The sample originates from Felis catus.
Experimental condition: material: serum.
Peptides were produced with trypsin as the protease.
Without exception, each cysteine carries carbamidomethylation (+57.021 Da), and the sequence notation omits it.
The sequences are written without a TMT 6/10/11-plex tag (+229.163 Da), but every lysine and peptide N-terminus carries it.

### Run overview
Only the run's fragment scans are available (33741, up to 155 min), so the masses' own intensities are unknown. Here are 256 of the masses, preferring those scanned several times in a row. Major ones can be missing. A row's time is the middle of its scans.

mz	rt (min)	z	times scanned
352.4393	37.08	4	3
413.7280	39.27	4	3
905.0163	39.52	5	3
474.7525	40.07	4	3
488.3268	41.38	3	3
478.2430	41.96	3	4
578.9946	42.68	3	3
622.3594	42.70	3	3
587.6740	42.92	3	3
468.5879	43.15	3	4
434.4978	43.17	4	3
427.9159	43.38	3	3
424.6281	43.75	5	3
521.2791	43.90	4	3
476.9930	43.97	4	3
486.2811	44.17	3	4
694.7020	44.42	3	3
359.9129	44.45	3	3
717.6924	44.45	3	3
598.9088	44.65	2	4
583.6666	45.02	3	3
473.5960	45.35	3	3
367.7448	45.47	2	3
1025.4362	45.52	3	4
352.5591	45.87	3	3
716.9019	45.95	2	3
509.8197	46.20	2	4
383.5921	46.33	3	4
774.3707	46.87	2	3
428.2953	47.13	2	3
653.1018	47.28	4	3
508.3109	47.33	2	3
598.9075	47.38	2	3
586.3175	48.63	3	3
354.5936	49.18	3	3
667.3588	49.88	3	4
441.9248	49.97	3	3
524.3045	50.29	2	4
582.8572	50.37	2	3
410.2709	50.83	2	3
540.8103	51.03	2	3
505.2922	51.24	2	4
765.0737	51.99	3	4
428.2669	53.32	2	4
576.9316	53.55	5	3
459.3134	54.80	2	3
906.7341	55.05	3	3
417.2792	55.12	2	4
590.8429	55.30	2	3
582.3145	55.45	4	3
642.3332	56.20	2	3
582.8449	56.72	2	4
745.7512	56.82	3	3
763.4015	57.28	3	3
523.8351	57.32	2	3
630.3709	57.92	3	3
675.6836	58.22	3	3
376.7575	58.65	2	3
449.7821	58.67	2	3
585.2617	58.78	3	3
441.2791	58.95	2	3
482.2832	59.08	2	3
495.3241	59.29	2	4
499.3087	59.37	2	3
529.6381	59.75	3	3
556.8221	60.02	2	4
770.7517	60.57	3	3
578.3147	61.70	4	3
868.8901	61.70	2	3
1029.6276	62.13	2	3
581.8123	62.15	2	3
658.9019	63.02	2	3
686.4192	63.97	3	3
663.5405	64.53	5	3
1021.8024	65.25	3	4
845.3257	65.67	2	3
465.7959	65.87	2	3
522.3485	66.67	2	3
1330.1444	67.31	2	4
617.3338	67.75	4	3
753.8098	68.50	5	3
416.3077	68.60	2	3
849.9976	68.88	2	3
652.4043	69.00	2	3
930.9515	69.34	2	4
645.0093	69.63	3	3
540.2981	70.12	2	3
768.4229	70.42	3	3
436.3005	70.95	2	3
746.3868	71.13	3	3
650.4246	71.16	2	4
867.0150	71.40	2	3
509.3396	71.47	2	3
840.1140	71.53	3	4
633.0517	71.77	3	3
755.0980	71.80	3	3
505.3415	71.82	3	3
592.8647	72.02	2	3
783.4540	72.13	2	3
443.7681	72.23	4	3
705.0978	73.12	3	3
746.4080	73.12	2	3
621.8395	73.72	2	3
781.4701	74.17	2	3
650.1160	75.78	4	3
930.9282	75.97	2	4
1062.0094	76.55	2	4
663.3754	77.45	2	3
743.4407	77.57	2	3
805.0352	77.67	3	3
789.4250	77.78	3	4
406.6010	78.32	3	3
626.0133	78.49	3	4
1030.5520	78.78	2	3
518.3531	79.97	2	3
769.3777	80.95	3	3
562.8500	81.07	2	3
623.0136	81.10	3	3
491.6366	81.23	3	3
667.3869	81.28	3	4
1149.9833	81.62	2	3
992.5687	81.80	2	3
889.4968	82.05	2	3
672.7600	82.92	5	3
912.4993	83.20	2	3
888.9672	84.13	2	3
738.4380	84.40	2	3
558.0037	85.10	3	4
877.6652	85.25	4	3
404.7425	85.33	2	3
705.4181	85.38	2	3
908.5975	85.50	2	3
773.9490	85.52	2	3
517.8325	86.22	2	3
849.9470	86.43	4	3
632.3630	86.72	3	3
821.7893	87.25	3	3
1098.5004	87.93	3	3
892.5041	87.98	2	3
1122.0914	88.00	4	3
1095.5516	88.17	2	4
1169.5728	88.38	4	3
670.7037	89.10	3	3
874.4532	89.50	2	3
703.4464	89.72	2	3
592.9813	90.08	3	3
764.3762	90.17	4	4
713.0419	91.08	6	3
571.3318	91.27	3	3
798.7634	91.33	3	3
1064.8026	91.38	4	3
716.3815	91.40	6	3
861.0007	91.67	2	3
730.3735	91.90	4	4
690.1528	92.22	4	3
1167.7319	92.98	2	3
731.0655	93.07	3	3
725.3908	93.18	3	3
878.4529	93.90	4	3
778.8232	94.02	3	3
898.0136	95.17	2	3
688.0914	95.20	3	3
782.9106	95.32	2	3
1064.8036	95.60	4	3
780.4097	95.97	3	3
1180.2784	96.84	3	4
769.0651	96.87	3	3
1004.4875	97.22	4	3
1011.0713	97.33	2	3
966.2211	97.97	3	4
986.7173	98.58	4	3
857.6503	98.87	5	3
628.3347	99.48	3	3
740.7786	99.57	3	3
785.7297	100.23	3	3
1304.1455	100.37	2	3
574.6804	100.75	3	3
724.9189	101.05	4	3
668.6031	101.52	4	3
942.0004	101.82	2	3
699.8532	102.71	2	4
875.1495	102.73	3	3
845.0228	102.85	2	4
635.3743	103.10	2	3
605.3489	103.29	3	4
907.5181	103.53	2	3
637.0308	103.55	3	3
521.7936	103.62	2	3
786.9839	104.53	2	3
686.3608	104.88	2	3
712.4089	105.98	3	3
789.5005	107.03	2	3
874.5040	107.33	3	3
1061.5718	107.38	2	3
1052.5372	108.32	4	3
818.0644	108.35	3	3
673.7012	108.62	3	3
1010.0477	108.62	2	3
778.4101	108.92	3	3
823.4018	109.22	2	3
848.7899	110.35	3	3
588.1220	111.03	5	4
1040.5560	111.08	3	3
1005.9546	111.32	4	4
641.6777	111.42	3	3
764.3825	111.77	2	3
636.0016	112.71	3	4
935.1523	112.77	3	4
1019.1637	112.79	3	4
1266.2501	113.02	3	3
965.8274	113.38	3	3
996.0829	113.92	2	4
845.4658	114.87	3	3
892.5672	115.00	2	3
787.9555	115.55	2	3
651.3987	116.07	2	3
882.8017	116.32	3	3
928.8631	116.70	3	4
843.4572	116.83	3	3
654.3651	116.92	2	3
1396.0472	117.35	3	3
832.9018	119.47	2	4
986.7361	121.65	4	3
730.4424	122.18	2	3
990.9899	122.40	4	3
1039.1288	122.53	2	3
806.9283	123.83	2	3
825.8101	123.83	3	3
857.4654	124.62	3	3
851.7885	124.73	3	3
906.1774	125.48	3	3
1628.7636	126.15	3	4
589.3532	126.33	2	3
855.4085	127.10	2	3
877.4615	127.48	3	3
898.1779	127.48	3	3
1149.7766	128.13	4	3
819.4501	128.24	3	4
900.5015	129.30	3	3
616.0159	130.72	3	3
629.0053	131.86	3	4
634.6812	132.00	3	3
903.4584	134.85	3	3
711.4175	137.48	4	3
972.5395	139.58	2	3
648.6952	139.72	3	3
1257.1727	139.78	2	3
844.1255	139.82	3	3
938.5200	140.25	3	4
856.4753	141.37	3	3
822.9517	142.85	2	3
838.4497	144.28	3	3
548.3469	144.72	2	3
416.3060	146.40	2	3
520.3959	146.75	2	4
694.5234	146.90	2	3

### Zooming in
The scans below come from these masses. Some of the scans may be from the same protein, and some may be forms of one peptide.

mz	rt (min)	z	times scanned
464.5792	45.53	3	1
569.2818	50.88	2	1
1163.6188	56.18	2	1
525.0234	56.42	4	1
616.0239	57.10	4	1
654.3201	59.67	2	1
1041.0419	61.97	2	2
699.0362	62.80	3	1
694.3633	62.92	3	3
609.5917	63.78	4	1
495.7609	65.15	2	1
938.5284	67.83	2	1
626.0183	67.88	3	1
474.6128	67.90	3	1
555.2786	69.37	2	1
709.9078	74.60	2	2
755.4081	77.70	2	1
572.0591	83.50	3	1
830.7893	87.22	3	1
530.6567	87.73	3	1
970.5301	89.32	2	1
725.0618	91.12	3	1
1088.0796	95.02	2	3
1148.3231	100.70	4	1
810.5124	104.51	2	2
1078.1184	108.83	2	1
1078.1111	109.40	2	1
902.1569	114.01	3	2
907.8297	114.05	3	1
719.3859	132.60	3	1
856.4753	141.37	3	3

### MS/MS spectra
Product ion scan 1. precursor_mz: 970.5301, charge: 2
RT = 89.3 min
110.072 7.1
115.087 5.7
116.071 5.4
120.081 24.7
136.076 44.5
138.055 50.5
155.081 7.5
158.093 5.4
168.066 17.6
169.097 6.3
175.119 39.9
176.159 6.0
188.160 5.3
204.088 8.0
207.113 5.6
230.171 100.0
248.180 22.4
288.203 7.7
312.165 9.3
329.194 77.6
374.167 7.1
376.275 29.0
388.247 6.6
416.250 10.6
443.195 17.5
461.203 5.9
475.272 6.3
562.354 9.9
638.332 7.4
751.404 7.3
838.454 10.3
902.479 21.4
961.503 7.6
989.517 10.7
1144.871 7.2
Labelled peaks: 136.076 -> Imm-Y, 230.171 -> tag ion, 376.275 -> y1+, 388.247 -> b2+, 475.272 -> b3+, 562.354 -> y2+, 638.332 -> b4+, 751.404 -> b5+, 838.454 -> b6+, 902.479 -> y5+, 989.517 -> y6+
Rank 1: ASSYLSLSPNEWK
Probability correct: 99%
Close rivals: none close
From: Ig-like domain-containing protein (A0ABI7XR57)

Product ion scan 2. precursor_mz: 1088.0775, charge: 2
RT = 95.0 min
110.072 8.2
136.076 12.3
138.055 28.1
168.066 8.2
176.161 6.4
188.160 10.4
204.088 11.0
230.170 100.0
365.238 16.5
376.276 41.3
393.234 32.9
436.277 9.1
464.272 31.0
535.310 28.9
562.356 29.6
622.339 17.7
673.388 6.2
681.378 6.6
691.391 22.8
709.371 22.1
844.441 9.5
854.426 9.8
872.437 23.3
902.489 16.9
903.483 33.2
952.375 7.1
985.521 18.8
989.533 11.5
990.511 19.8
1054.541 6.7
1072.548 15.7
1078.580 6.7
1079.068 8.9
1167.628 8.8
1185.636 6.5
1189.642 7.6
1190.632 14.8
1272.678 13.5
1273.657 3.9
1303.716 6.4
Labelled peaks: 136.076 -> Imm-Y, 230.170 -> tag ion, 365.238 -> a1+, 376.276 -> y1+, 393.234 -> b1+, 436.277 -> a2+, 464.272 -> b2+, 535.310 -> b3+, 562.356 -> y2+, 622.339 -> b4+, 673.388 -> y3-H2O+, 681.378 -> a5+, 691.391 -> y3+, 709.371 -> b5+, 844.441 -> a6+, 854.426 -> b6-H2O+, 872.437 -> b6+, 903.483 -> y5+, 985.521 -> b7+, 990.511 -> y6+, 1054.541 -> b8-H2O+, 1072.548 -> b8+, 1079.068 -> precursor-H2O++, 1167.628 -> b9-H2O+, 1185.636 -> b9+, 1190.632 -> y8+, 1272.678 -> b10+, 1303.716 -> y9+
Rank 1: YAASSYLSLSPN[Deamidated]EWK
Probability correct: 98%
Close rivals: none close
From: Ig-like domain-containing protein (A0ABI7XR57)

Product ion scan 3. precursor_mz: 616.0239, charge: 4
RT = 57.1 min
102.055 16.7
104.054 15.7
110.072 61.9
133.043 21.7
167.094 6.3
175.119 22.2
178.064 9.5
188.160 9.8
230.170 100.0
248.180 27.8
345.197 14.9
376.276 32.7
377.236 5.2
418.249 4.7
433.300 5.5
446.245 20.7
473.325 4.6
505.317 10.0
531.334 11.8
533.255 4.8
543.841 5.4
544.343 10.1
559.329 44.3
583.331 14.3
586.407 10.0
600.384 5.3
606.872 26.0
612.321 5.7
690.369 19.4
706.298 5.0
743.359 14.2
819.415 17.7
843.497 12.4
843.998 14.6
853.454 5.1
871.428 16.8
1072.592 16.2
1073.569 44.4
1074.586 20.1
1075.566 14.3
Labelled peaks: 102.055 -> Imm-E, 104.054 -> Imm-M, 110.072 -> Imm-H, 133.043 -> Imm-C(cam), 175.119 -> y1+, 230.170 -> tag ion, 345.197 -> b1+, 418.249 -> a2+, 446.245 -> b2+, 531.334 -> a3+, 533.255 -> y9++, 559.329 -> b3+, 612.321 -> y5+, 690.369 -> b4+, 706.298 -> y12++, 743.359 -> y6+, 819.415 -> b5+, 871.428 -> y7+
Rank 1: DTLMEACCADGHQMATQHR
Probability correct: 99%
Close rivals: none close
From: Fibulin-1 (FBLN1, A0ABI7Y0T1)

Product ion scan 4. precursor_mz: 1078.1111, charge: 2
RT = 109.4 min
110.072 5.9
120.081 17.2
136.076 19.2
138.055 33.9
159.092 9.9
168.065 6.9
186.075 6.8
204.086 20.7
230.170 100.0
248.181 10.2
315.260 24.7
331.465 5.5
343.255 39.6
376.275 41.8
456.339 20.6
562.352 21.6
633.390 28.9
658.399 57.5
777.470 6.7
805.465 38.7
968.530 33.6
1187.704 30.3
Labelled peaks: 120.081 -> Imm-F, 136.076 -> Imm-Y, 159.092 -> Imm-W, 230.170 -> tag ion, 315.260 -> a1+, 343.255 -> b1+, 376.275 -> y1+, 456.339 -> b2+, 562.352 -> y2+, 633.390 -> y3+, 658.399 -> b4+, 777.470 -> a5+, 805.465 -> b5+, 968.530 -> b6+, 1187.704 -> y9+
Rank 1: LISDFYPSGLTVAWK
Probability correct: 99%
Close rivals: none close
From: Ig-like domain-containing protein (A0ABI7XR57)

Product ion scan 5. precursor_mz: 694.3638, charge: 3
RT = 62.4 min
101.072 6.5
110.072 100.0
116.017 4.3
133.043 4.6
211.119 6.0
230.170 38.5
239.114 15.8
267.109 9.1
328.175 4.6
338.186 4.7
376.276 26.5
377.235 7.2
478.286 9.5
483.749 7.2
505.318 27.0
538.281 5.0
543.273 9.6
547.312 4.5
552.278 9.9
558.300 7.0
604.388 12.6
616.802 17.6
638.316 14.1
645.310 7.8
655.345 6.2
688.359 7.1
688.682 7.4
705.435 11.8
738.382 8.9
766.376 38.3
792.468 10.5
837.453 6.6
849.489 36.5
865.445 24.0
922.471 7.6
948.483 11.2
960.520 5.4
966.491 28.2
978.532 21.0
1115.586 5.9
Labelled peaks: 101.072 -> Imm-Q, 110.072 -> Imm-H, 133.043 -> Imm-C(cam), 211.119 -> int. TH-CO, 230.170 -> tag ion, 239.114 -> int. TH, 267.109 -> int. HE, 376.276 -> y1+, 377.235 -> b1+, 478.286 -> b2+, 505.318 -> y2+, 543.273 -> b7-H2O++, 552.278 -> b7++, 558.300 -> y8++, 604.388 -> y3+, 616.802 -> b8++, 638.316 -> b3+, 645.310 -> b9++, 688.359 -> precursor-H2O+++, 688.682 -> precursor-NH3+++, 705.435 -> y4+, 738.382 -> a4+, 766.376 -> b4+, 792.468 -> y5+, 837.453 -> a5+, 849.489 -> y6+, 865.445 -> b5+, 948.483 -> b6-H2O+, 960.520 -> y7-H2O+, 966.491 -> b6+, 978.532 -> y7+, 1115.586 -> y8+
Rank 1: FTCQVTHEGSTVEK
Probability correct: 99%
Close rivals: none close
From: Ig-like domain-containing protein (A0ABI7XR57)

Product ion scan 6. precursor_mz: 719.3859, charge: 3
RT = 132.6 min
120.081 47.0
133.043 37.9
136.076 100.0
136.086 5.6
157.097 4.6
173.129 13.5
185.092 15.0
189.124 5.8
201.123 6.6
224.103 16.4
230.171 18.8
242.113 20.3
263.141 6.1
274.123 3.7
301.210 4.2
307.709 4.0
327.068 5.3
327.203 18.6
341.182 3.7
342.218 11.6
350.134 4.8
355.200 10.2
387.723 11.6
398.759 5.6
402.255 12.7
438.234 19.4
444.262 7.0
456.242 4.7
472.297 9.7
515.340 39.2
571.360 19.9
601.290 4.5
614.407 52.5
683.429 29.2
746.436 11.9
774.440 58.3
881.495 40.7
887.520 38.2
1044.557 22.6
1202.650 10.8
Labelled peaks: 120.081 -> Imm-F, 133.043 -> Imm-C(cam), 136.076 -> Imm-Y, 157.097 -> int. PS-CO, 173.129 -> int. IS-CO, 185.092 -> int. PS, 189.124 -> y2+, 201.123 -> int. IS, 224.103 -> int. PSG-H2O, 230.171 -> tag ion, 242.113 -> int. PSG, 274.123 -> int. CL, 301.210 -> b1+, 350.134 -> int. SDF, 355.200 -> int. PSGL, 402.255 -> b2+, 456.242 -> int. PSGLT, 515.340 -> b3+, 614.407 -> b4+, 774.440 -> b5+, 887.520 -> b6+, 1202.650 -> b9+
Rank 1: ATLVCLISDFYPSGLTVA
Probability correct: 90%
Close rivals: none close
From: Ig-like domain-containing protein (A0ABI7XR57)

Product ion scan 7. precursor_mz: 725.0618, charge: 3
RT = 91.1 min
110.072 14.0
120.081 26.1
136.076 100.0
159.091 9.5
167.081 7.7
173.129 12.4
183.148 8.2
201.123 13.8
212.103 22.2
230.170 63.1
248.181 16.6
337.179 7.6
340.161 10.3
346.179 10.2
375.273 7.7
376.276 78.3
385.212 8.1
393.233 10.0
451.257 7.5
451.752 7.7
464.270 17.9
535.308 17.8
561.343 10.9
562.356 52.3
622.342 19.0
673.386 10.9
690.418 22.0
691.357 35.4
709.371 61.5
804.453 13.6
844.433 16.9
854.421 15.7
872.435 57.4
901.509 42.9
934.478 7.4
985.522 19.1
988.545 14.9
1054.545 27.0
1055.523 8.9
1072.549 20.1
Labelled peaks: 136.076 -> Imm-Y, 159.091 -> Imm-W, 173.129 -> int. LS-CO, 201.123 -> int. LS, 212.103 -> int. PN, 230.170 -> tag ion, 340.161 -> int. PNQ, 376.276 -> y1+, 393.233 -> b1+, 451.257 -> y5++, 464.270 -> b2+, 535.308 -> b3+, 562.356 -> y2+, 622.342 -> b4+, 673.386 -> y3-NH3+, 690.418 -> y3+, 691.357 -> b5-H2O+, 709.371 -> b5+, 804.453 -> y4+, 854.421 -> b6-H2O+, 872.435 -> b6+, 901.509 -> y5+, 985.522 -> b7+, 988.545 -> y6+, 1054.545 -> b8-H2O+, 1072.549 -> b8+
Rank 1: YAASSYLSLSPNQWK
Probability correct: 99%
Close rivals: none close
From: a variant or close relative of Ig-like domain-containing protein (A0ABI7XR57)

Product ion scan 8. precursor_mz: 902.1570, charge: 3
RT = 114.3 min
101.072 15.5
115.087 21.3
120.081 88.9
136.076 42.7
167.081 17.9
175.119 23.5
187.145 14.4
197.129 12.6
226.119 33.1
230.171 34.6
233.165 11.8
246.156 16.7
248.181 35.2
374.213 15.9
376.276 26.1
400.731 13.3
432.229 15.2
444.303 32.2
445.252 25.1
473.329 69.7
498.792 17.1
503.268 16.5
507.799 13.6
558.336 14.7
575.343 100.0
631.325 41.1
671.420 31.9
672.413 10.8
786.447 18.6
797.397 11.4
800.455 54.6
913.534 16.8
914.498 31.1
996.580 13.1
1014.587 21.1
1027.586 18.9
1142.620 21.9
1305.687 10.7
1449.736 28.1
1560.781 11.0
Labelled peaks: 101.072 -> Imm-Q, 136.076 -> Imm-Y, 175.119 -> y1+, 226.119 -> int. PQ, 230.171 -> tag ion, 246.156 -> y2+, 374.213 -> y3+, 444.303 -> b2+, 445.252 -> y4+, 558.336 -> y5+, 575.343 -> b3+, 671.420 -> y6+, 786.447 -> y7+, 800.455 -> b5+, 913.534 -> b6+, 914.498 -> y8+, 996.580 -> b7-H2O+, 1014.587 -> b7+, 1027.586 -> y9+, 1142.620 -> y10+, 1305.687 -> y11+, 1449.736 -> y13+, 1560.781 -> y14-NH3+
Rank 1: LTMPQLTLQGSYDLQDLLAQAR
Probability correct: 99%
Close rivals: none close
From: Angiotensinogen (AGT, A0ABI7XUA2)

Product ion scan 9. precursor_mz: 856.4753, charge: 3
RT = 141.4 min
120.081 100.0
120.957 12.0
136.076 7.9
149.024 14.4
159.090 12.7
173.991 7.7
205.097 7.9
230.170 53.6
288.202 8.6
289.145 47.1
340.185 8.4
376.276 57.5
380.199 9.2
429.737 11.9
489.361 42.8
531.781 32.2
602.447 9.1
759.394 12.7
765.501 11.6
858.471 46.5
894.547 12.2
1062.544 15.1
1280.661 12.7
Labelled peaks: 120.081 -> Imm-F, 136.076 -> Imm-Y, 159.090 -> Imm-W, 205.097 -> int. FG, 230.170 -> tag ion, 376.276 -> y1+, 489.361 -> y2+, 602.447 -> y3+, 759.394 -> b5+, 765.501 -> y4+, 858.471 -> b6+, 894.547 -> y5+, 1062.544 -> b8+, 1280.661 -> b10+
Rank 1: ASGQWVFGFAFFVEYLIK
Probability correct: 99%
Close rivals: none close
From: Cystatin fetuin-B-type domain-containing protein (FETUB, A0ABI7ZI23)

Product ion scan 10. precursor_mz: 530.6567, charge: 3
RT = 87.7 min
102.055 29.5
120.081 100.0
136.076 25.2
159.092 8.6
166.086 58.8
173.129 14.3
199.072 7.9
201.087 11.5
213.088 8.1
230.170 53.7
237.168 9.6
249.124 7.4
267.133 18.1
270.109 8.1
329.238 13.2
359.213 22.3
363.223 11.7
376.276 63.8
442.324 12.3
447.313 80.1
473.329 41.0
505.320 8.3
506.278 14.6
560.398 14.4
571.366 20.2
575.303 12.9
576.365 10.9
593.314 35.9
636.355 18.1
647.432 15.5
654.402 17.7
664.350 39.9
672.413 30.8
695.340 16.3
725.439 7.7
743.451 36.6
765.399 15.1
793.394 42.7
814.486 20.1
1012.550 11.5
Labelled peaks: 102.055 -> Imm-E, 230.170 -> tag ion, 329.238 -> b1+, 376.276 -> y1+, 442.324 -> b2+, 447.313 -> y2+, 560.398 -> y3+, 571.366 -> b3+, 647.432 -> y4+, 654.402 -> b4-H2O+, 672.413 -> b4+, 725.439 -> b5-H2O+, 743.451 -> b5+, 814.486 -> b6+, 1012.550 -> b8-H2O+
Rank 1: VLETAAESLAK
Probability correct: 99%
Close rivals: none close
From: Cystatin fetuin-B-type domain-containing protein (FETUB, A0ABI7ZI23)

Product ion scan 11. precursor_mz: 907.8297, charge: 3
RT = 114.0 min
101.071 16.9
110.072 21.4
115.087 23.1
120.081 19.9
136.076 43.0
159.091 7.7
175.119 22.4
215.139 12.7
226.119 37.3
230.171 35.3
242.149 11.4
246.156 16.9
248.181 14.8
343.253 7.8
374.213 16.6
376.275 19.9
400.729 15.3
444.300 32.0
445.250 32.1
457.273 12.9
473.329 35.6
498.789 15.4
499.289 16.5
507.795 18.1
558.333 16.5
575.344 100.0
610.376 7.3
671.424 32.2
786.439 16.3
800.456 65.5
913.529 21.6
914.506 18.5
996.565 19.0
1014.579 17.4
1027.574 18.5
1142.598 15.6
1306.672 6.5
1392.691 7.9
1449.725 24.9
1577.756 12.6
Labelled peaks: 101.071 -> Imm-Q, 136.076 -> Imm-Y, 175.119 -> y1+, 215.139 -> int. LT, 230.171 -> tag ion, 242.149 -> int. QL, 246.156 -> y2+, 343.253 -> b1+, 374.213 -> y3+, 444.300 -> b2+, 445.250 -> y4+, 558.333 -> y5+, 575.344 -> b3+, 671.424 -> y6+, 786.439 -> y7+, 914.506 -> y8+, 1027.574 -> y9+, 1142.598 -> y10+, 1392.691 -> y12+, 1449.725 -> y13+
Rank 1: LTMP[Oxidation]QLTLQGSYDLQDLLAQAR as its M+1 isotope
Probability correct: 75%
Close rivals: LTM[Oxidation]PQLTLQGSYDLQDLLAQAR as its M+1 isotope - 15%
The doubt is over which residue is modified.
From: Angiotensinogen (AGT, A0ABI7XUA2)

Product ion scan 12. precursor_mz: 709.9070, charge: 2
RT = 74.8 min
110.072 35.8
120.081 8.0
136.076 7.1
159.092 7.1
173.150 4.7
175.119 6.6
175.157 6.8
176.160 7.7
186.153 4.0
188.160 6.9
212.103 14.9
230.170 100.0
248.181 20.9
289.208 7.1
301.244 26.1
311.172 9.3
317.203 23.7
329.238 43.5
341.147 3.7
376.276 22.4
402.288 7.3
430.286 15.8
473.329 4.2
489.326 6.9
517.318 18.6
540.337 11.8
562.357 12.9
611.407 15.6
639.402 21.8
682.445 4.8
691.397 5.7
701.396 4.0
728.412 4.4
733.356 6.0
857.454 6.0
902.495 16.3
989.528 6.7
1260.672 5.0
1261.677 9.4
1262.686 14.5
Relative to scan 1, this peptide measures about 521.25 Da lighter. Shared peaks include scan 1's y1+, y2+, y5+ and y6+. Moved by the same mass: that scan's b6+ to 317.203 (b1+ here).
Labelled peaks: 159.092 -> Imm-W, 230.170 -> tag ion, 289.208 -> a1+, 317.203 -> b1+, 341.147 -> int. PNE, 376.276 -> y1+, 402.288 -> a2+, 430.286 -> b2+, 489.326 -> a3+, 517.318 -> b3+, 562.357 -> y2+, 691.397 -> y3+, 701.396 -> precursor-NH3++, 728.412 -> b5+, 857.454 -> b6+, 902.495 -> y5+, 989.528 -> y6+
Rank 1: SLSPNEWK
Probability correct: 99%
Close rivals: none close
From: Ig-like domain-containing protein (A0ABI7XR57)

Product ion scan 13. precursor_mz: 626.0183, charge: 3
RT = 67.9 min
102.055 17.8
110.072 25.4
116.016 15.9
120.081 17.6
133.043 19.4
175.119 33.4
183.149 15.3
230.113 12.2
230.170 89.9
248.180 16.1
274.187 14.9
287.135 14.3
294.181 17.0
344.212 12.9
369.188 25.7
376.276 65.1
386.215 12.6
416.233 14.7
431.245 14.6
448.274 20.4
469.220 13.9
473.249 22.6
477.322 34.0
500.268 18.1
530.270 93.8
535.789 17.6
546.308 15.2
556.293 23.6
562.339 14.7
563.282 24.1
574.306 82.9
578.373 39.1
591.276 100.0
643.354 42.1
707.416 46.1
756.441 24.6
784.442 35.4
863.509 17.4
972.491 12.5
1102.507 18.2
Labelled peaks: 102.055 -> Imm-E, 230.170 -> tag ion, 287.135 -> int. TQG, 376.276 -> y1+, 416.233 -> b2+, 473.249 -> b3+, 477.322 -> y2+, 546.308 -> a4+, 556.293 -> b4-H2O+, 574.306 -> b4+, 578.373 -> y3+, 707.416 -> y4+, 784.442 -> b6+, 863.509 -> y6+
Rank 1: ADGTPITQGVETTK
Probability correct: 99%
Close rivals: none close
From: a variant or close relative of Ig-like domain-containing protein (A0ABI7XR57)

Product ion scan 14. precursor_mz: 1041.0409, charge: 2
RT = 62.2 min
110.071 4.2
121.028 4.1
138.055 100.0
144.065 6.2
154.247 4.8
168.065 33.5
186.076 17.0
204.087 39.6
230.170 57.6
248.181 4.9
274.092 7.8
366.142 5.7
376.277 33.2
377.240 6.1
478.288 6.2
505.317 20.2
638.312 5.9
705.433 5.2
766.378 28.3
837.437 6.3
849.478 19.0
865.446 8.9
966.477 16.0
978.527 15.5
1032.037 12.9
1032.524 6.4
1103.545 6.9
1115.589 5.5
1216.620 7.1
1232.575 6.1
Same neutral mass as scan 5, in a different charge state and at about the same time. The peaks in common include that scan's b5+, b6+, y1+, y2+, y4+, y6+, y7+ and y8+.
Labelled peaks: 110.071 -> Imm-H, 230.170 -> tag ion, 376.277 -> y1+, 377.240 -> b1+, 478.288 -> b2+, 505.317 -> y2+, 638.312 -> b3+, 705.433 -> y4+, 766.378 -> b4+, 849.478 -> y6+, 865.446 -> b5+, 966.477 -> b6+, 978.527 -> y7+, 1032.037 -> precursor-H2O++, 1032.524 -> precursor-NH3++, 1103.545 -> b7+, 1115.589 -> y8+, 1216.620 -> y9+, 1232.575 -> b8+
Rank 1: FTCQVTHEGSTVEK
Probability correct: 99%
Close rivals: none close
From: Ig-like domain-containing protein (A0ABI7XR57)

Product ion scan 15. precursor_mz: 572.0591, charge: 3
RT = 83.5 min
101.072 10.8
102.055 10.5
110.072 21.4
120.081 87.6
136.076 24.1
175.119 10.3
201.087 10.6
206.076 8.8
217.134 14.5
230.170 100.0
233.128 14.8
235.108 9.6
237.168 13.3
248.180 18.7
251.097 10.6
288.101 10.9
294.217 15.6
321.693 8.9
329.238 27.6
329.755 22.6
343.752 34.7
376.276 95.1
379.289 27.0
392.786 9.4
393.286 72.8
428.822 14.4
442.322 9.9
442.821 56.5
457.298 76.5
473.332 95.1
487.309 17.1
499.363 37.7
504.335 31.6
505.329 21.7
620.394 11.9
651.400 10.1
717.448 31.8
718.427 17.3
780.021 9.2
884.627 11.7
Labelled peaks: 120.081 -> Imm-F, 230.170 -> tag ion, 237.168 -> y2++, 294.217 -> b1++, 343.752 -> b2++, 376.276 -> y1+, 393.286 -> b3++, 442.821 -> b4++, 473.332 -> y2+, 499.363 -> b5++, 620.394 -> y3+, 717.448 -> y4+, 884.627 -> b4+
Rank 1: KVVVLPFPK
Probability correct: 99%
Close rivals: none close
From: Cystatin fetuin-B-type domain-containing protein (FETUB, A0ABI7ZI23)

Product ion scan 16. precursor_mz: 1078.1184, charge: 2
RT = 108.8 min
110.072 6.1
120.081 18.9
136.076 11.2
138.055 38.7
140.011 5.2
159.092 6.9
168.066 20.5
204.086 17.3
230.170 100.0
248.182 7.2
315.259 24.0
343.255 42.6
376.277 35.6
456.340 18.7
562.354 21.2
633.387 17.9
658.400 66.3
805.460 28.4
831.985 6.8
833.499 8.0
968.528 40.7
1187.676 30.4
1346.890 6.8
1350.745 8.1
Same precursor as scan 4. The peaks in common include scan 4's b1+, b2+, b4+, b5+, b6+, y1+, y2+ and y3+.
Labelled peaks: 120.081 -> Imm-F, 136.076 -> Imm-Y, 159.092 -> Imm-W, 230.170 -> tag ion, 315.259 -> a1+, 343.255 -> b1+, 376.277 -> y1+, 456.340 -> b2+, 562.354 -> y2+, 633.387 -> y3+, 658.400 -> b4+, 805.460 -> b5+, 833.499 -> y5+, 968.528 -> b6+, 1187.676 -> y9+, 1350.745 -> y10+
Rank 1: LISDFYPSGLTVAWK
Probability correct: 99%
Close rivals: none close
From: Ig-like domain-containing protein (A0ABI7XR57)

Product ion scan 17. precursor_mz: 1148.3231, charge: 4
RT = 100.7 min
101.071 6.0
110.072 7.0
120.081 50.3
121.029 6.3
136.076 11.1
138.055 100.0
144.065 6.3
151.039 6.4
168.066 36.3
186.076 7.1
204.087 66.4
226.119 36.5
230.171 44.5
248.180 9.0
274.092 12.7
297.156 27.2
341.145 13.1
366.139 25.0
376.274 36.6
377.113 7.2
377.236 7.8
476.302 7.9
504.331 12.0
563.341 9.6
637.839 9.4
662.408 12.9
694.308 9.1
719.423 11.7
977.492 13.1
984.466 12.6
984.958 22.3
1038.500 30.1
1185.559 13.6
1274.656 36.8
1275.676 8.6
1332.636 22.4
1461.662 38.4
Labelled peaks: 101.071 -> Imm-Q, 120.081 -> Imm-F, 226.119 -> int. APG, 230.171 -> tag ion, 297.156 -> int. PQA, 341.145 -> int. ENP, 376.274 -> y1+, 377.113 -> int. TCD, 377.236 -> b1+, 476.302 -> b2+, 504.331 -> y2+, 563.341 -> b3+, 637.839 -> y9++, 662.408 -> b4+, 719.423 -> y4+, 977.492 -> y6+, 1038.500 -> b7+, 1185.559 -> b8+, 1274.656 -> y9+, 1332.636 -> b9+, 1461.662 -> b10+
Rank 1: FVSVTCDFFEPQAPAPGGENPAANQGPADLPTVEESQQK as its M+2 isotope
Probability correct: 80%
Close rivals: none close
From: Cystatin fetuin-B-type domain-containing protein (FETUB, A0ABI7ZI23), if the peptide is right

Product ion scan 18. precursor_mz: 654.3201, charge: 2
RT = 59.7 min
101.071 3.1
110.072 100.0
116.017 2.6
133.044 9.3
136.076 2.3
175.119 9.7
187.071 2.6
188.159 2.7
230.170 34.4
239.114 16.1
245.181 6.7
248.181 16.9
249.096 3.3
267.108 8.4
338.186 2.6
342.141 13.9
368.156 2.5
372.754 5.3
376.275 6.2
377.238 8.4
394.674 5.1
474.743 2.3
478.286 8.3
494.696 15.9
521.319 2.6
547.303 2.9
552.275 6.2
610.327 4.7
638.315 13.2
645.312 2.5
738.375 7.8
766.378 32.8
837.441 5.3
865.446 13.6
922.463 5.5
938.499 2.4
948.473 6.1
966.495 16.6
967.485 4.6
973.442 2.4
Relative to scan 14, the neutral mass is about 773.44 Da lighter. Recurring here: that scan's b1+, b2+, b3+, b4+, b5+ and b6+. Shifted by that mass: that scan's y8+ to 342.141 (y3+ here).
Labelled peaks: 101.071 -> Imm-Q, 110.072 -> Imm-H, 133.044 -> Imm-C(cam), 187.071 -> y2-H2O+, 230.170 -> tag ion, 239.114 -> int. TH, 249.096 -> int. HE-H2O, 267.108 -> int. HE, 342.141 -> y3+, 368.156 -> int. THE, 377.238 -> b1+, 478.286 -> b2+, 552.275 -> b7++, 610.327 -> a3+, 638.315 -> b3+, 645.312 -> precursor-H2O++, 738.375 -> a4+, 766.378 -> b4+, 865.446 -> b5+, 938.499 -> a6+, 948.473 -> b6-H2O+, 966.495 -> b6+
Rank 1: FTCQVTHEG
Probability correct: 99%
Close rivals: none close
From: Ig-like domain-containing protein (A0ABI7XR57)

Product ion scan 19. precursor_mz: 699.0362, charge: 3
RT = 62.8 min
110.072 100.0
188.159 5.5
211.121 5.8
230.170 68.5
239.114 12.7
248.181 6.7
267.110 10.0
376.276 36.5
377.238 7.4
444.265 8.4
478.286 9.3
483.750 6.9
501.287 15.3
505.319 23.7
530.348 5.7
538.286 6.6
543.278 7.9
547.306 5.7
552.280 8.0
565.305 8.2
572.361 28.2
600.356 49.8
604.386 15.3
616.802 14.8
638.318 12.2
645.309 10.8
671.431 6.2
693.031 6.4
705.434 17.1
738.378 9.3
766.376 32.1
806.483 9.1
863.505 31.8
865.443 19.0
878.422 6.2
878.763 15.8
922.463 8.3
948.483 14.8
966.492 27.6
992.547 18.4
Labelled peaks: no ion series assigned
Rank 1: no peptide assigned

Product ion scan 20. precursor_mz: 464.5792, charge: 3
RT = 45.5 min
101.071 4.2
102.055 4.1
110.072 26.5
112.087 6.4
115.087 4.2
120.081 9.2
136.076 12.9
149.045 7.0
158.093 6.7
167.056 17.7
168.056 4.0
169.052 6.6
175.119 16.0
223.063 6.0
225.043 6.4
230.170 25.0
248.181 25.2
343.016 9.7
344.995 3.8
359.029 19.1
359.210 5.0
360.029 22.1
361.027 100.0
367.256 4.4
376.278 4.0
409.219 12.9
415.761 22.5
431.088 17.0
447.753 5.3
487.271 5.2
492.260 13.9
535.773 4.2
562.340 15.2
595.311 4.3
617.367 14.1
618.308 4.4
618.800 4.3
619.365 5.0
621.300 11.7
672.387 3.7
Labelled peaks: 101.071 -> Imm-Q, 102.055 -> Imm-E, 112.087 -> Imm-R-NH3, 120.081 -> Imm-F, 158.093 -> y1-NH3+, 175.119 -> y1+, 230.170 -> tag ion, 359.210 -> b1+, 409.219 -> y3+, 487.271 -> b2+, 492.260 -> b6++, 535.773 -> b7++, 621.300 -> y5+
Rank 1: EQQRPDSFR
Probability correct: 99%
Close rivals: none close
From: Hexose-6-phosphate dehydrogenase/glucose 1-dehydrogenase (H6PD, A0ABI8AH70)

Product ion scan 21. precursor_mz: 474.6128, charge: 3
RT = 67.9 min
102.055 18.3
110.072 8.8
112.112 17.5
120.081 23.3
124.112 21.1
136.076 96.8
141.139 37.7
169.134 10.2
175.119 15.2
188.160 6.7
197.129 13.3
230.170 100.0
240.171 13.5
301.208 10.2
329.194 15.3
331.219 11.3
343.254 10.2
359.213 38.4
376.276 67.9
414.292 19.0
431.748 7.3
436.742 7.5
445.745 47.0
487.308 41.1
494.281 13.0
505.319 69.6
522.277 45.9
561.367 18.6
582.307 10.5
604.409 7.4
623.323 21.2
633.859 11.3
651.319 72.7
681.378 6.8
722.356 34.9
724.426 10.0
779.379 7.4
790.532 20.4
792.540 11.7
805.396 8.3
Labelled peaks: 120.081 -> Imm-F, 136.076 -> Imm-Y, 175.119 -> y1+, 230.170 -> tag ion, 301.208 -> b1+, 329.194 -> y3+, 414.292 -> b2+, 561.367 -> b3+, 582.307 -> y5-NH3+, 681.378 -> y6-NH3+, 724.426 -> b4+
Rank 1: ALFYVNRPGR
Probability correct: 99%
Close rivals: none close
From: Cystatin fetuin-B-type domain-containing protein (FETUB, A0ABI7ZI23)

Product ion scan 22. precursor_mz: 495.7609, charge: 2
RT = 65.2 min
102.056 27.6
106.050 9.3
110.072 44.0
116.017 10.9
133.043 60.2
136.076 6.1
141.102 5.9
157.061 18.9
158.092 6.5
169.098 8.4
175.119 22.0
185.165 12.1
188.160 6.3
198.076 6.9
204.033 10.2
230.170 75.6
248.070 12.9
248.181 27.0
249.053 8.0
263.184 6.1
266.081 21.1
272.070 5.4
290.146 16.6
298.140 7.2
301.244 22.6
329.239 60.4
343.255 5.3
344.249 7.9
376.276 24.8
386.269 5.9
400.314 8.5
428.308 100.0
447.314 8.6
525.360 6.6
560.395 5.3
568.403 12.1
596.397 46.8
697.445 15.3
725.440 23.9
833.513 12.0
Labelled peaks: 102.056 -> Imm-E, 106.050 -> y1+, 133.043 -> Imm-C(cam), 230.170 -> tag ion, 248.070 -> y2-H2O+, 266.081 -> y2+, 298.140 -> int. PAE, 301.244 -> a1+, 329.239 -> b1+, 400.314 -> a2+, 428.308 -> b2+, 525.360 -> b3+, 568.403 -> a4+, 596.397 -> b4+, 697.445 -> a5+, 725.440 -> b5+
Rank 1: VVPAECS
Probability correct: 99%
Close rivals: none close
From: Ig-like domain-containing protein (A0ABI7XR57)

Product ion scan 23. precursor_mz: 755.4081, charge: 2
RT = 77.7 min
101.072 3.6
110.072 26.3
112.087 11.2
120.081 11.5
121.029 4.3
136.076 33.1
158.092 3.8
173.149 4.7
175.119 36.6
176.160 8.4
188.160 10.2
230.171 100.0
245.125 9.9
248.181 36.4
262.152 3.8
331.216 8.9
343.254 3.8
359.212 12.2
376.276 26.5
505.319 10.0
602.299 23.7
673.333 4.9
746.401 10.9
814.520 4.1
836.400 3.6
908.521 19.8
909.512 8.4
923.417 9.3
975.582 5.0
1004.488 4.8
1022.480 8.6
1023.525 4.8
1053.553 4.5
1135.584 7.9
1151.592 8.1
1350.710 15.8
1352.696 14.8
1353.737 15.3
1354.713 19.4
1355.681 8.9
Labelled peaks: 101.072 -> Imm-Q, 112.087 -> Imm-R-NH3, 136.076 -> Imm-Y, 158.092 -> y1-NH3+, 175.119 -> y1+, 230.171 -> tag ion, 245.125 -> y2-NH3+, 262.152 -> y2+, 331.216 -> a1+, 359.212 -> b1+, 602.299 -> b3+, 673.333 -> b4+, 746.401 -> precursor-H2O++, 836.400 -> b5+, 908.521 -> y8+, 1004.488 -> b7-H2O+, 1135.584 -> b8+, 1151.592 -> y10+
Rank 1: EQDAYSVLISR
Probability correct: 99%
Close rivals: none close
From: Hexose-6-phosphate dehydrogenase/glucose 1-dehydrogenase (H6PD, A0ABI8AH70)

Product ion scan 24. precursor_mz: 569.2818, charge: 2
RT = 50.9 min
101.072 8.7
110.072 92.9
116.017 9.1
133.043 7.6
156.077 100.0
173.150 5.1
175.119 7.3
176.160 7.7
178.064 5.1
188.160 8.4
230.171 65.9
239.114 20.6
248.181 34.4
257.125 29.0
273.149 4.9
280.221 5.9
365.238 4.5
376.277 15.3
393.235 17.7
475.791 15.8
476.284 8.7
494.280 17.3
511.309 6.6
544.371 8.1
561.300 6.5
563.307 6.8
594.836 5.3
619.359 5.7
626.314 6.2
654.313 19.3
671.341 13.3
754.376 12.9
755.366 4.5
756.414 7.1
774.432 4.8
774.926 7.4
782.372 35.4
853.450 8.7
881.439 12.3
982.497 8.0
Labelled peaks: 101.072 -> Imm-Q, 110.072 -> Imm-H, 133.043 -> Imm-C(cam), 156.077 -> y1+, 230.171 -> tag ion, 239.114 -> y2-H2O+, 257.125 -> y2+, 365.238 -> a1+, 393.235 -> b1+, 494.280 -> b2+, 626.314 -> a3+, 654.313 -> b3+, 754.376 -> a4+, 782.372 -> b4+, 853.450 -> a5+, 881.439 -> b5+, 982.497 -> b6+
Rank 1: YTCQVTH
Probability correct: 99%
Close rivals: none close
From: a variant or close relative of Ig-like domain-containing protein (A0ABI7XR57)

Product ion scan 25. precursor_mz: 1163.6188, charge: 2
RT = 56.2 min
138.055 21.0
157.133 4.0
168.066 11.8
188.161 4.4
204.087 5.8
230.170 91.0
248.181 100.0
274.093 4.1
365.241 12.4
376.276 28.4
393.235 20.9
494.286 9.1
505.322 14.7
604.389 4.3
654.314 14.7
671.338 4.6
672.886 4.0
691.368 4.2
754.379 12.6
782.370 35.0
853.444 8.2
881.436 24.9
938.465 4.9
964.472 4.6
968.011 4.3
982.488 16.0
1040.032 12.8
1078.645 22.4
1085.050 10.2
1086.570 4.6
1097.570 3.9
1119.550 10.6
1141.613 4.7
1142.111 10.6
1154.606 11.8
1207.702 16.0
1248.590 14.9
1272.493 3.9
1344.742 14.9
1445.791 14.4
Labelled peaks: 230.170 -> tag ion, 376.276 -> y1+, 505.322 -> y2+, 604.389 -> y3+, 881.436 -> b5+, 1097.570 -> y8-H2O+
Rank 1: SRFTCQVTHEGSTVEK as its M+2 isotope
Probability correct: 60%
Close rivals: none close
From: Ig-like domain-containing protein (A0ABI7XR57), if the peptide is right

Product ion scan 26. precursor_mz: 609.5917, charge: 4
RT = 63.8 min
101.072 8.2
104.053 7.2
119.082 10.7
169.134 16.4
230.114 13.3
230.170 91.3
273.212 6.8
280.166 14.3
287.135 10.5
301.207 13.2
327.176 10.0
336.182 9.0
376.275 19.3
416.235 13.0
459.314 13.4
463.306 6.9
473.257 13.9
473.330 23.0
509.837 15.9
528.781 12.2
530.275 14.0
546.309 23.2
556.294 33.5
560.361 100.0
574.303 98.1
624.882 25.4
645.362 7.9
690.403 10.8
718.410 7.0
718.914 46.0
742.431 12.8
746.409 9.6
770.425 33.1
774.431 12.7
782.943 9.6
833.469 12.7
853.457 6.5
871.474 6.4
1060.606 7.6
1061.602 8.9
Labelled peaks: 101.072 -> Imm-Q, 104.053 -> Imm-M, 230.114 -> int. TQ, 230.170 -> tag ion, 273.212 -> a1+, 287.135 -> int. TQG, 301.207 -> b1+, 376.275 -> y1+, 416.235 -> b2+, 459.314 -> y4++, 463.306 -> y2+, 473.257 -> b3+, 509.837 -> y5++, 546.309 -> a4+, 556.294 -> b4-H2O+, 560.361 -> y3+, 574.303 -> b4+, 624.882 -> y7++, 690.403 -> y8++, 718.914 -> y9++, 742.431 -> a6+, 770.425 -> b6+, 774.431 -> y10-NH3++, 782.943 -> y10++, 833.469 -> y11++, 853.457 -> b7-H2O+, 871.474 -> b7+
Rank 1: ADGTPVTQGMETTKPSK
Probability correct: 99%
Close rivals: none close
From: a variant or close relative of Ig-like domain-containing protein (A0ABI7XR57)

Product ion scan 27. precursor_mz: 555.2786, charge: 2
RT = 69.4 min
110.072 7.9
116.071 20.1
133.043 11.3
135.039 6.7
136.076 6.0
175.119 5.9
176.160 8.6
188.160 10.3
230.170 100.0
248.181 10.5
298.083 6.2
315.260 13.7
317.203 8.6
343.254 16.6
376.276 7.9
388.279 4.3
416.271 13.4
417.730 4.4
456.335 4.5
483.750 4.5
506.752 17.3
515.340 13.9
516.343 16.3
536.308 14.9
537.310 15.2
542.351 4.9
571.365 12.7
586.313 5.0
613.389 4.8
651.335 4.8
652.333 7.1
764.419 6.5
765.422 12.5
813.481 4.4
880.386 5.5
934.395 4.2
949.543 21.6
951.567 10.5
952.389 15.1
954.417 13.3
Labelled peaks: 116.071 -> y1+, 133.043 -> Imm-C(cam), 230.170 -> tag ion, 317.203 -> b1+, 388.279 -> a2+, 416.271 -> b2+, 515.340 -> b3+
Rank 1: SVVPAECP plus a sodium ion in place of a proton (+21.982 Da), site not determined
Probability correct: 40%
Close rivals: none close
From: a variant or close relative of Ig-like domain-containing protein (A0ABI7XR57), if the peptide is right

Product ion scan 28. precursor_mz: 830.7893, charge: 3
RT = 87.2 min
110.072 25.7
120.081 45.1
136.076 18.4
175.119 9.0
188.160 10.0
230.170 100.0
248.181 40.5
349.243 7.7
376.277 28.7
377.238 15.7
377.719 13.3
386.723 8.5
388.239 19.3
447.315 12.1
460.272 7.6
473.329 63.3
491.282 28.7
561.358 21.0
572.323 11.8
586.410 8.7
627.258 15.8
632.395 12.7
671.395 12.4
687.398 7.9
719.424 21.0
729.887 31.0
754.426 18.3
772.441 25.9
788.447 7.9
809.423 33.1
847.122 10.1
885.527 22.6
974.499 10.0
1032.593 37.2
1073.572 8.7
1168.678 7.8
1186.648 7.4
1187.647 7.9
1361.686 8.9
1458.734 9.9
Labelled peaks: 120.081 -> Imm-F, 230.170 -> tag ion, 388.239 -> b2+, 447.315 -> y2+, 561.358 -> y3+, 572.323 -> b4+, 632.395 -> y4+, 671.395 -> b5+, 719.424 -> y5+, 729.887 -> y12++, 754.426 -> b6-H2O+, 772.441 -> b6+, 885.527 -> b7+, 1032.593 -> b8+, 1073.572 -> y8-NH3+
Rank 1: SAPSVTLFPPSSEELSANKA
Probability correct: 99%
Close rivals: none close
From: a variant or close relative of Ig-like domain-containing protein (A0ABI7XR57)

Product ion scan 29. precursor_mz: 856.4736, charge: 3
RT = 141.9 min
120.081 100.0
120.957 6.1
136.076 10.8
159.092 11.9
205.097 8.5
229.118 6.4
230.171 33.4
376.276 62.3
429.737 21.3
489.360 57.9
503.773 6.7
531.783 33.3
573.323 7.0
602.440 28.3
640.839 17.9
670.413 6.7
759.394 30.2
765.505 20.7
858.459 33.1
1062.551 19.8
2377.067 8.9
The same precursor as scan 9. Recurring here: scan 9's b5+, b6+, b8+, y1+, y2+, y3+ and y4+.
Labelled peaks: 120.081 -> Imm-F, 136.076 -> Imm-Y, 159.092 -> Imm-W, 205.097 -> int. FG, 229.118 -> int. VE, 230.171 -> tag ion, 376.276 -> y1+, 489.360 -> y2+, 573.323 -> b4+, 602.440 -> y3+, 759.394 -> b5+, 765.505 -> y4+, 858.459 -> b6+, 1062.551 -> b8+
Rank 1: ASGQWVFGFAFFVEYLIK
Probability correct: 90%
Close rivals: none close
From: Cystatin fetuin-B-type domain-containing protein (FETUB, A0ABI7ZI23)

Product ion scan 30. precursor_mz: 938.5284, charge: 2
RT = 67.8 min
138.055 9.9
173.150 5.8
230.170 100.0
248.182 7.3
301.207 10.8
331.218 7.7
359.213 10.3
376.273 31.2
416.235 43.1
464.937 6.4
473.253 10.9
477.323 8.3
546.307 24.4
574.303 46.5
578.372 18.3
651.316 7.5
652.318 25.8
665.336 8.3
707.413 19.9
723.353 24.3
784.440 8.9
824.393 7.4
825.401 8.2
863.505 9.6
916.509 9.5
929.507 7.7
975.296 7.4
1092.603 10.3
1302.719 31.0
The same neutral mass as scan 13, at another charge and at about the same time. The peaks in common include scan 13's b3+, b4+, b6+, y1+, y2+, y3+, y4+ and y6+.
Labelled peaks: 230.170 -> tag ion, 301.207 -> b1+, 376.273 -> y1+, 416.235 -> b2+, 473.253 -> b3+, 477.323 -> y2+, 546.307 -> a4+, 574.303 -> b4+, 578.372 -> y3+, 707.413 -> y4+, 784.440 -> b6+, 863.505 -> y6+, 929.507 -> precursor-H2O++, 1092.603 -> y8+
Rank 1: ADGTPITQGVETTK
Probability correct: 99%
Close rivals: none close
From: a variant or close relative of Ig-like domain-containing protein (A0ABI7XR57)

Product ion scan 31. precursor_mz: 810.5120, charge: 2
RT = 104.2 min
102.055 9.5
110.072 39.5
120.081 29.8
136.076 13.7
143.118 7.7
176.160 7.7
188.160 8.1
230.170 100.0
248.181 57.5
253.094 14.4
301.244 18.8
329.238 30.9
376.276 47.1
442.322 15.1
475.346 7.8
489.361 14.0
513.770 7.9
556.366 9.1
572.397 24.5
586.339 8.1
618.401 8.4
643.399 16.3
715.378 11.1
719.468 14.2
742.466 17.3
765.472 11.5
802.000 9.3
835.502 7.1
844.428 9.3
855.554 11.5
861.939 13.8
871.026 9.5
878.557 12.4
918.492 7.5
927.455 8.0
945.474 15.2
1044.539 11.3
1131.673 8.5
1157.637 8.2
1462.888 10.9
Labelled peaks: 102.055 -> Imm-E, 120.081 -> Imm-F, 230.170 -> tag ion, 301.244 -> a1+, 329.238 -> b1+, 376.276 -> y1+, 442.322 -> b2+, 489.361 -> y2+, 556.366 -> b3+, 618.401 -> y3+, 643.399 -> b4+, 742.466 -> b5+, 765.472 -> y4+, 802.000 -> precursor-NH3++, 855.554 -> b6+, 878.557 -> y5+
Rank 1: VLNSVLFELK
Probability correct: 99%
Close rivals: none close
From: Angiotensinogen (AGT, A0ABI7XUA2)

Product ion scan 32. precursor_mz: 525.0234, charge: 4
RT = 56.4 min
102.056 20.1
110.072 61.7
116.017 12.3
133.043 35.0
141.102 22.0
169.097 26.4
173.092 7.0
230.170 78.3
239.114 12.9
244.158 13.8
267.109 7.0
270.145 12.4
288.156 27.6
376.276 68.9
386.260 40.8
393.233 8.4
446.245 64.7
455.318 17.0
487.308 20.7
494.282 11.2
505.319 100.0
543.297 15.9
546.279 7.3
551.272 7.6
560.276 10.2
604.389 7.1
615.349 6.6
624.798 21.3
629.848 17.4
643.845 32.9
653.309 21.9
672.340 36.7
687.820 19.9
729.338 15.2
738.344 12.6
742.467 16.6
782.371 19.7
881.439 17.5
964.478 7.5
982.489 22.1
Compared with scan 24, this peptide measures about 959.52 Da heavier. The peaks in common include that scan's b1+, b2+, b4+, b5+ and b6+.
Labelled peaks: 102.056 -> Imm-E, 110.072 -> Imm-H, 133.043 -> Imm-C(cam), 230.170 -> tag ion, 239.114 -> int. TH, 244.158 -> y2-H2O++, 267.109 -> int. HE, 270.145 -> int. STV-H2O, 288.156 -> int. STV, 376.276 -> y1+, 393.233 -> b1+, 487.308 -> y2-H2O+, 494.282 -> b2+, 505.319 -> y2+, 551.272 -> b7-H2O++, 560.276 -> b7++, 604.389 -> y3+, 624.798 -> b8++, 653.309 -> b9++, 687.820 -> b10-H2O++, 738.344 -> b11-H2O++, 782.371 -> b4+, 881.439 -> b5+, 964.478 -> b6-H2O+, 982.489 -> b6+
Rank 1: YTCQVTHEGSTVEK
Probability correct: 99%
Close rivals: none close
From: a variant or close relative of Ig-like domain-containing protein (A0ABI7XR57)

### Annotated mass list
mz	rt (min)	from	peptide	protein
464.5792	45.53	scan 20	EQQRPDSFR	H6PD
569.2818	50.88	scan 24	YTCQVTH	a variant or close relative of Ig-like domain-containing protein (A0ABI7XR57)
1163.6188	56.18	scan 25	SRFTCQVTHEGSTVEK as its M+2 isotope (uncertain)	Ig-like domain-containing protein (A0ABI7XR57), if the peptide is right
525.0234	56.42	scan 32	YTCQVTHEGSTVEK	a variant or close relative of Ig-like domain-containing protein (A0ABI7XR57)
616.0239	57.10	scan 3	DTLMEACCADGHQMATQHR	FBLN1
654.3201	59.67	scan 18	FTCQVTHEG	Ig-like domain-containing protein (A0ABI7XR57)
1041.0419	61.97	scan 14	FTCQVTHEGSTVEK	Ig-like domain-containing protein (A0ABI7XR57)
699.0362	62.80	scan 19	not assigned	-
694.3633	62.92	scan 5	FTCQVTHEGSTVEK	Ig-like domain-containing protein (A0ABI7XR57)
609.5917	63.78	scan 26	ADGTPVTQGMETTKPSK	a variant or close relative of Ig-like domain-containing protein (A0ABI7XR57)
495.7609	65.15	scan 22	VVPAECS	Ig-like domain-containing protein (A0ABI7XR57)
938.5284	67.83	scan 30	ADGTPITQGVETTK	a variant or close relative of Ig-like domain-containing protein (A0ABI7XR57)
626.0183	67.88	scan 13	ADGTPITQGVETTK	a variant or close relative of Ig-like domain-containing protein (A0ABI7XR57)
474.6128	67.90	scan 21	ALFYVNRPGR	FETUB
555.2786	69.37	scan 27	SVVPAECP, carrying a sodium ion in place of a proton (+21.982 Da) at an undetermined site (only a guess)	a variant or close relative of Ig-like domain-containing protein (A0ABI7XR57), if the peptide is right
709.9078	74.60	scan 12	SLSPNEWK	Ig-like domain-containing protein (A0ABI7XR57)
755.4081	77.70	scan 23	EQDAYSVLISR	H6PD
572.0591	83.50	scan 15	KVVVLPFPK	FETUB
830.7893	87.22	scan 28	SAPSVTLFPPSSEELSANKA	a variant or close relative of Ig-like domain-containing protein (A0ABI7XR57)
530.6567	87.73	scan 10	VLETAAESLAK	FETUB
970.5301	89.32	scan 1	ASSYLSLSPNEWK	Ig-like domain-containing protein (A0ABI7XR57)
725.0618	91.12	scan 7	YAASSYLSLSPNQWK	a variant or close relative of Ig-like domain-containing protein (A0ABI7XR57)
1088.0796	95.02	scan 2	YAASSYLSLSPN[Deamidated]EWK	Ig-like domain-containing protein (A0ABI7XR57)
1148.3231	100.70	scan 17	FVSVTCDFFEPQAPAPGGENPAANQGPADLPTVEESQQK as its M+2 isotope (uncertain)	FETUB, if the peptide is right
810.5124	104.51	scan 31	VLNSVLFELK	AGT
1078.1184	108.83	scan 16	LISDFYPSGLTVAWK	Ig-like domain-containing protein (A0ABI7XR57)
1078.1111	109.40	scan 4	LISDFYPSGLTVAWK	Ig-like domain-containing protein (A0ABI7XR57)
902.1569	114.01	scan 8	LTMPQLTLQGSYDLQDLLAQAR	AGT
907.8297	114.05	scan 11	LTMP[Oxidation]QLTLQGSYDLQDLLAQAR as its M+1 isotope (site uncertain)	AGT
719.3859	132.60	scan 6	ATLVCLISDFYPSGLTVA	Ig-like domain-containing protein (A0ABI7XR57)
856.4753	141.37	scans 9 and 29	ASGQWVFGFAFFVEYLIK	FETUB

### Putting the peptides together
- Scans 1, 2, 4, 5, 6, 7, 12, 13, 14, 16, 18, 22, 24, 26, 28, 30 and 32: 14 peptides of Ig-like domain-containing protein (A0ABI7XR57) or of its close relatives. Scans 25 and 27 may belong here too.
- Scans 8, 11 and 31: 2 peptides of Angiotensinogen (AGT, A0ABI7XUA2). These scans cover residues 371-392 and 416-425 of its 478 residues.
- Scans 9, 10, 15, 21 and 29: 4 peptides of Cystatin fetuin-B-type domain-containing protein (FETUB, A0ABI7ZI23). These scans cover residues 159-168, 205-215, 233-250 and 393-401 of its 423 residues. Scan 17 may belong here too.
- Scans 20 and 23: 2 peptides of Hexose-6-phosphate dehydrogenase/glucose 1-dehydrogenase (H6PD, A0ABI8AH70). These scans cover residues 491-499 and 623-633 of its 960 residues.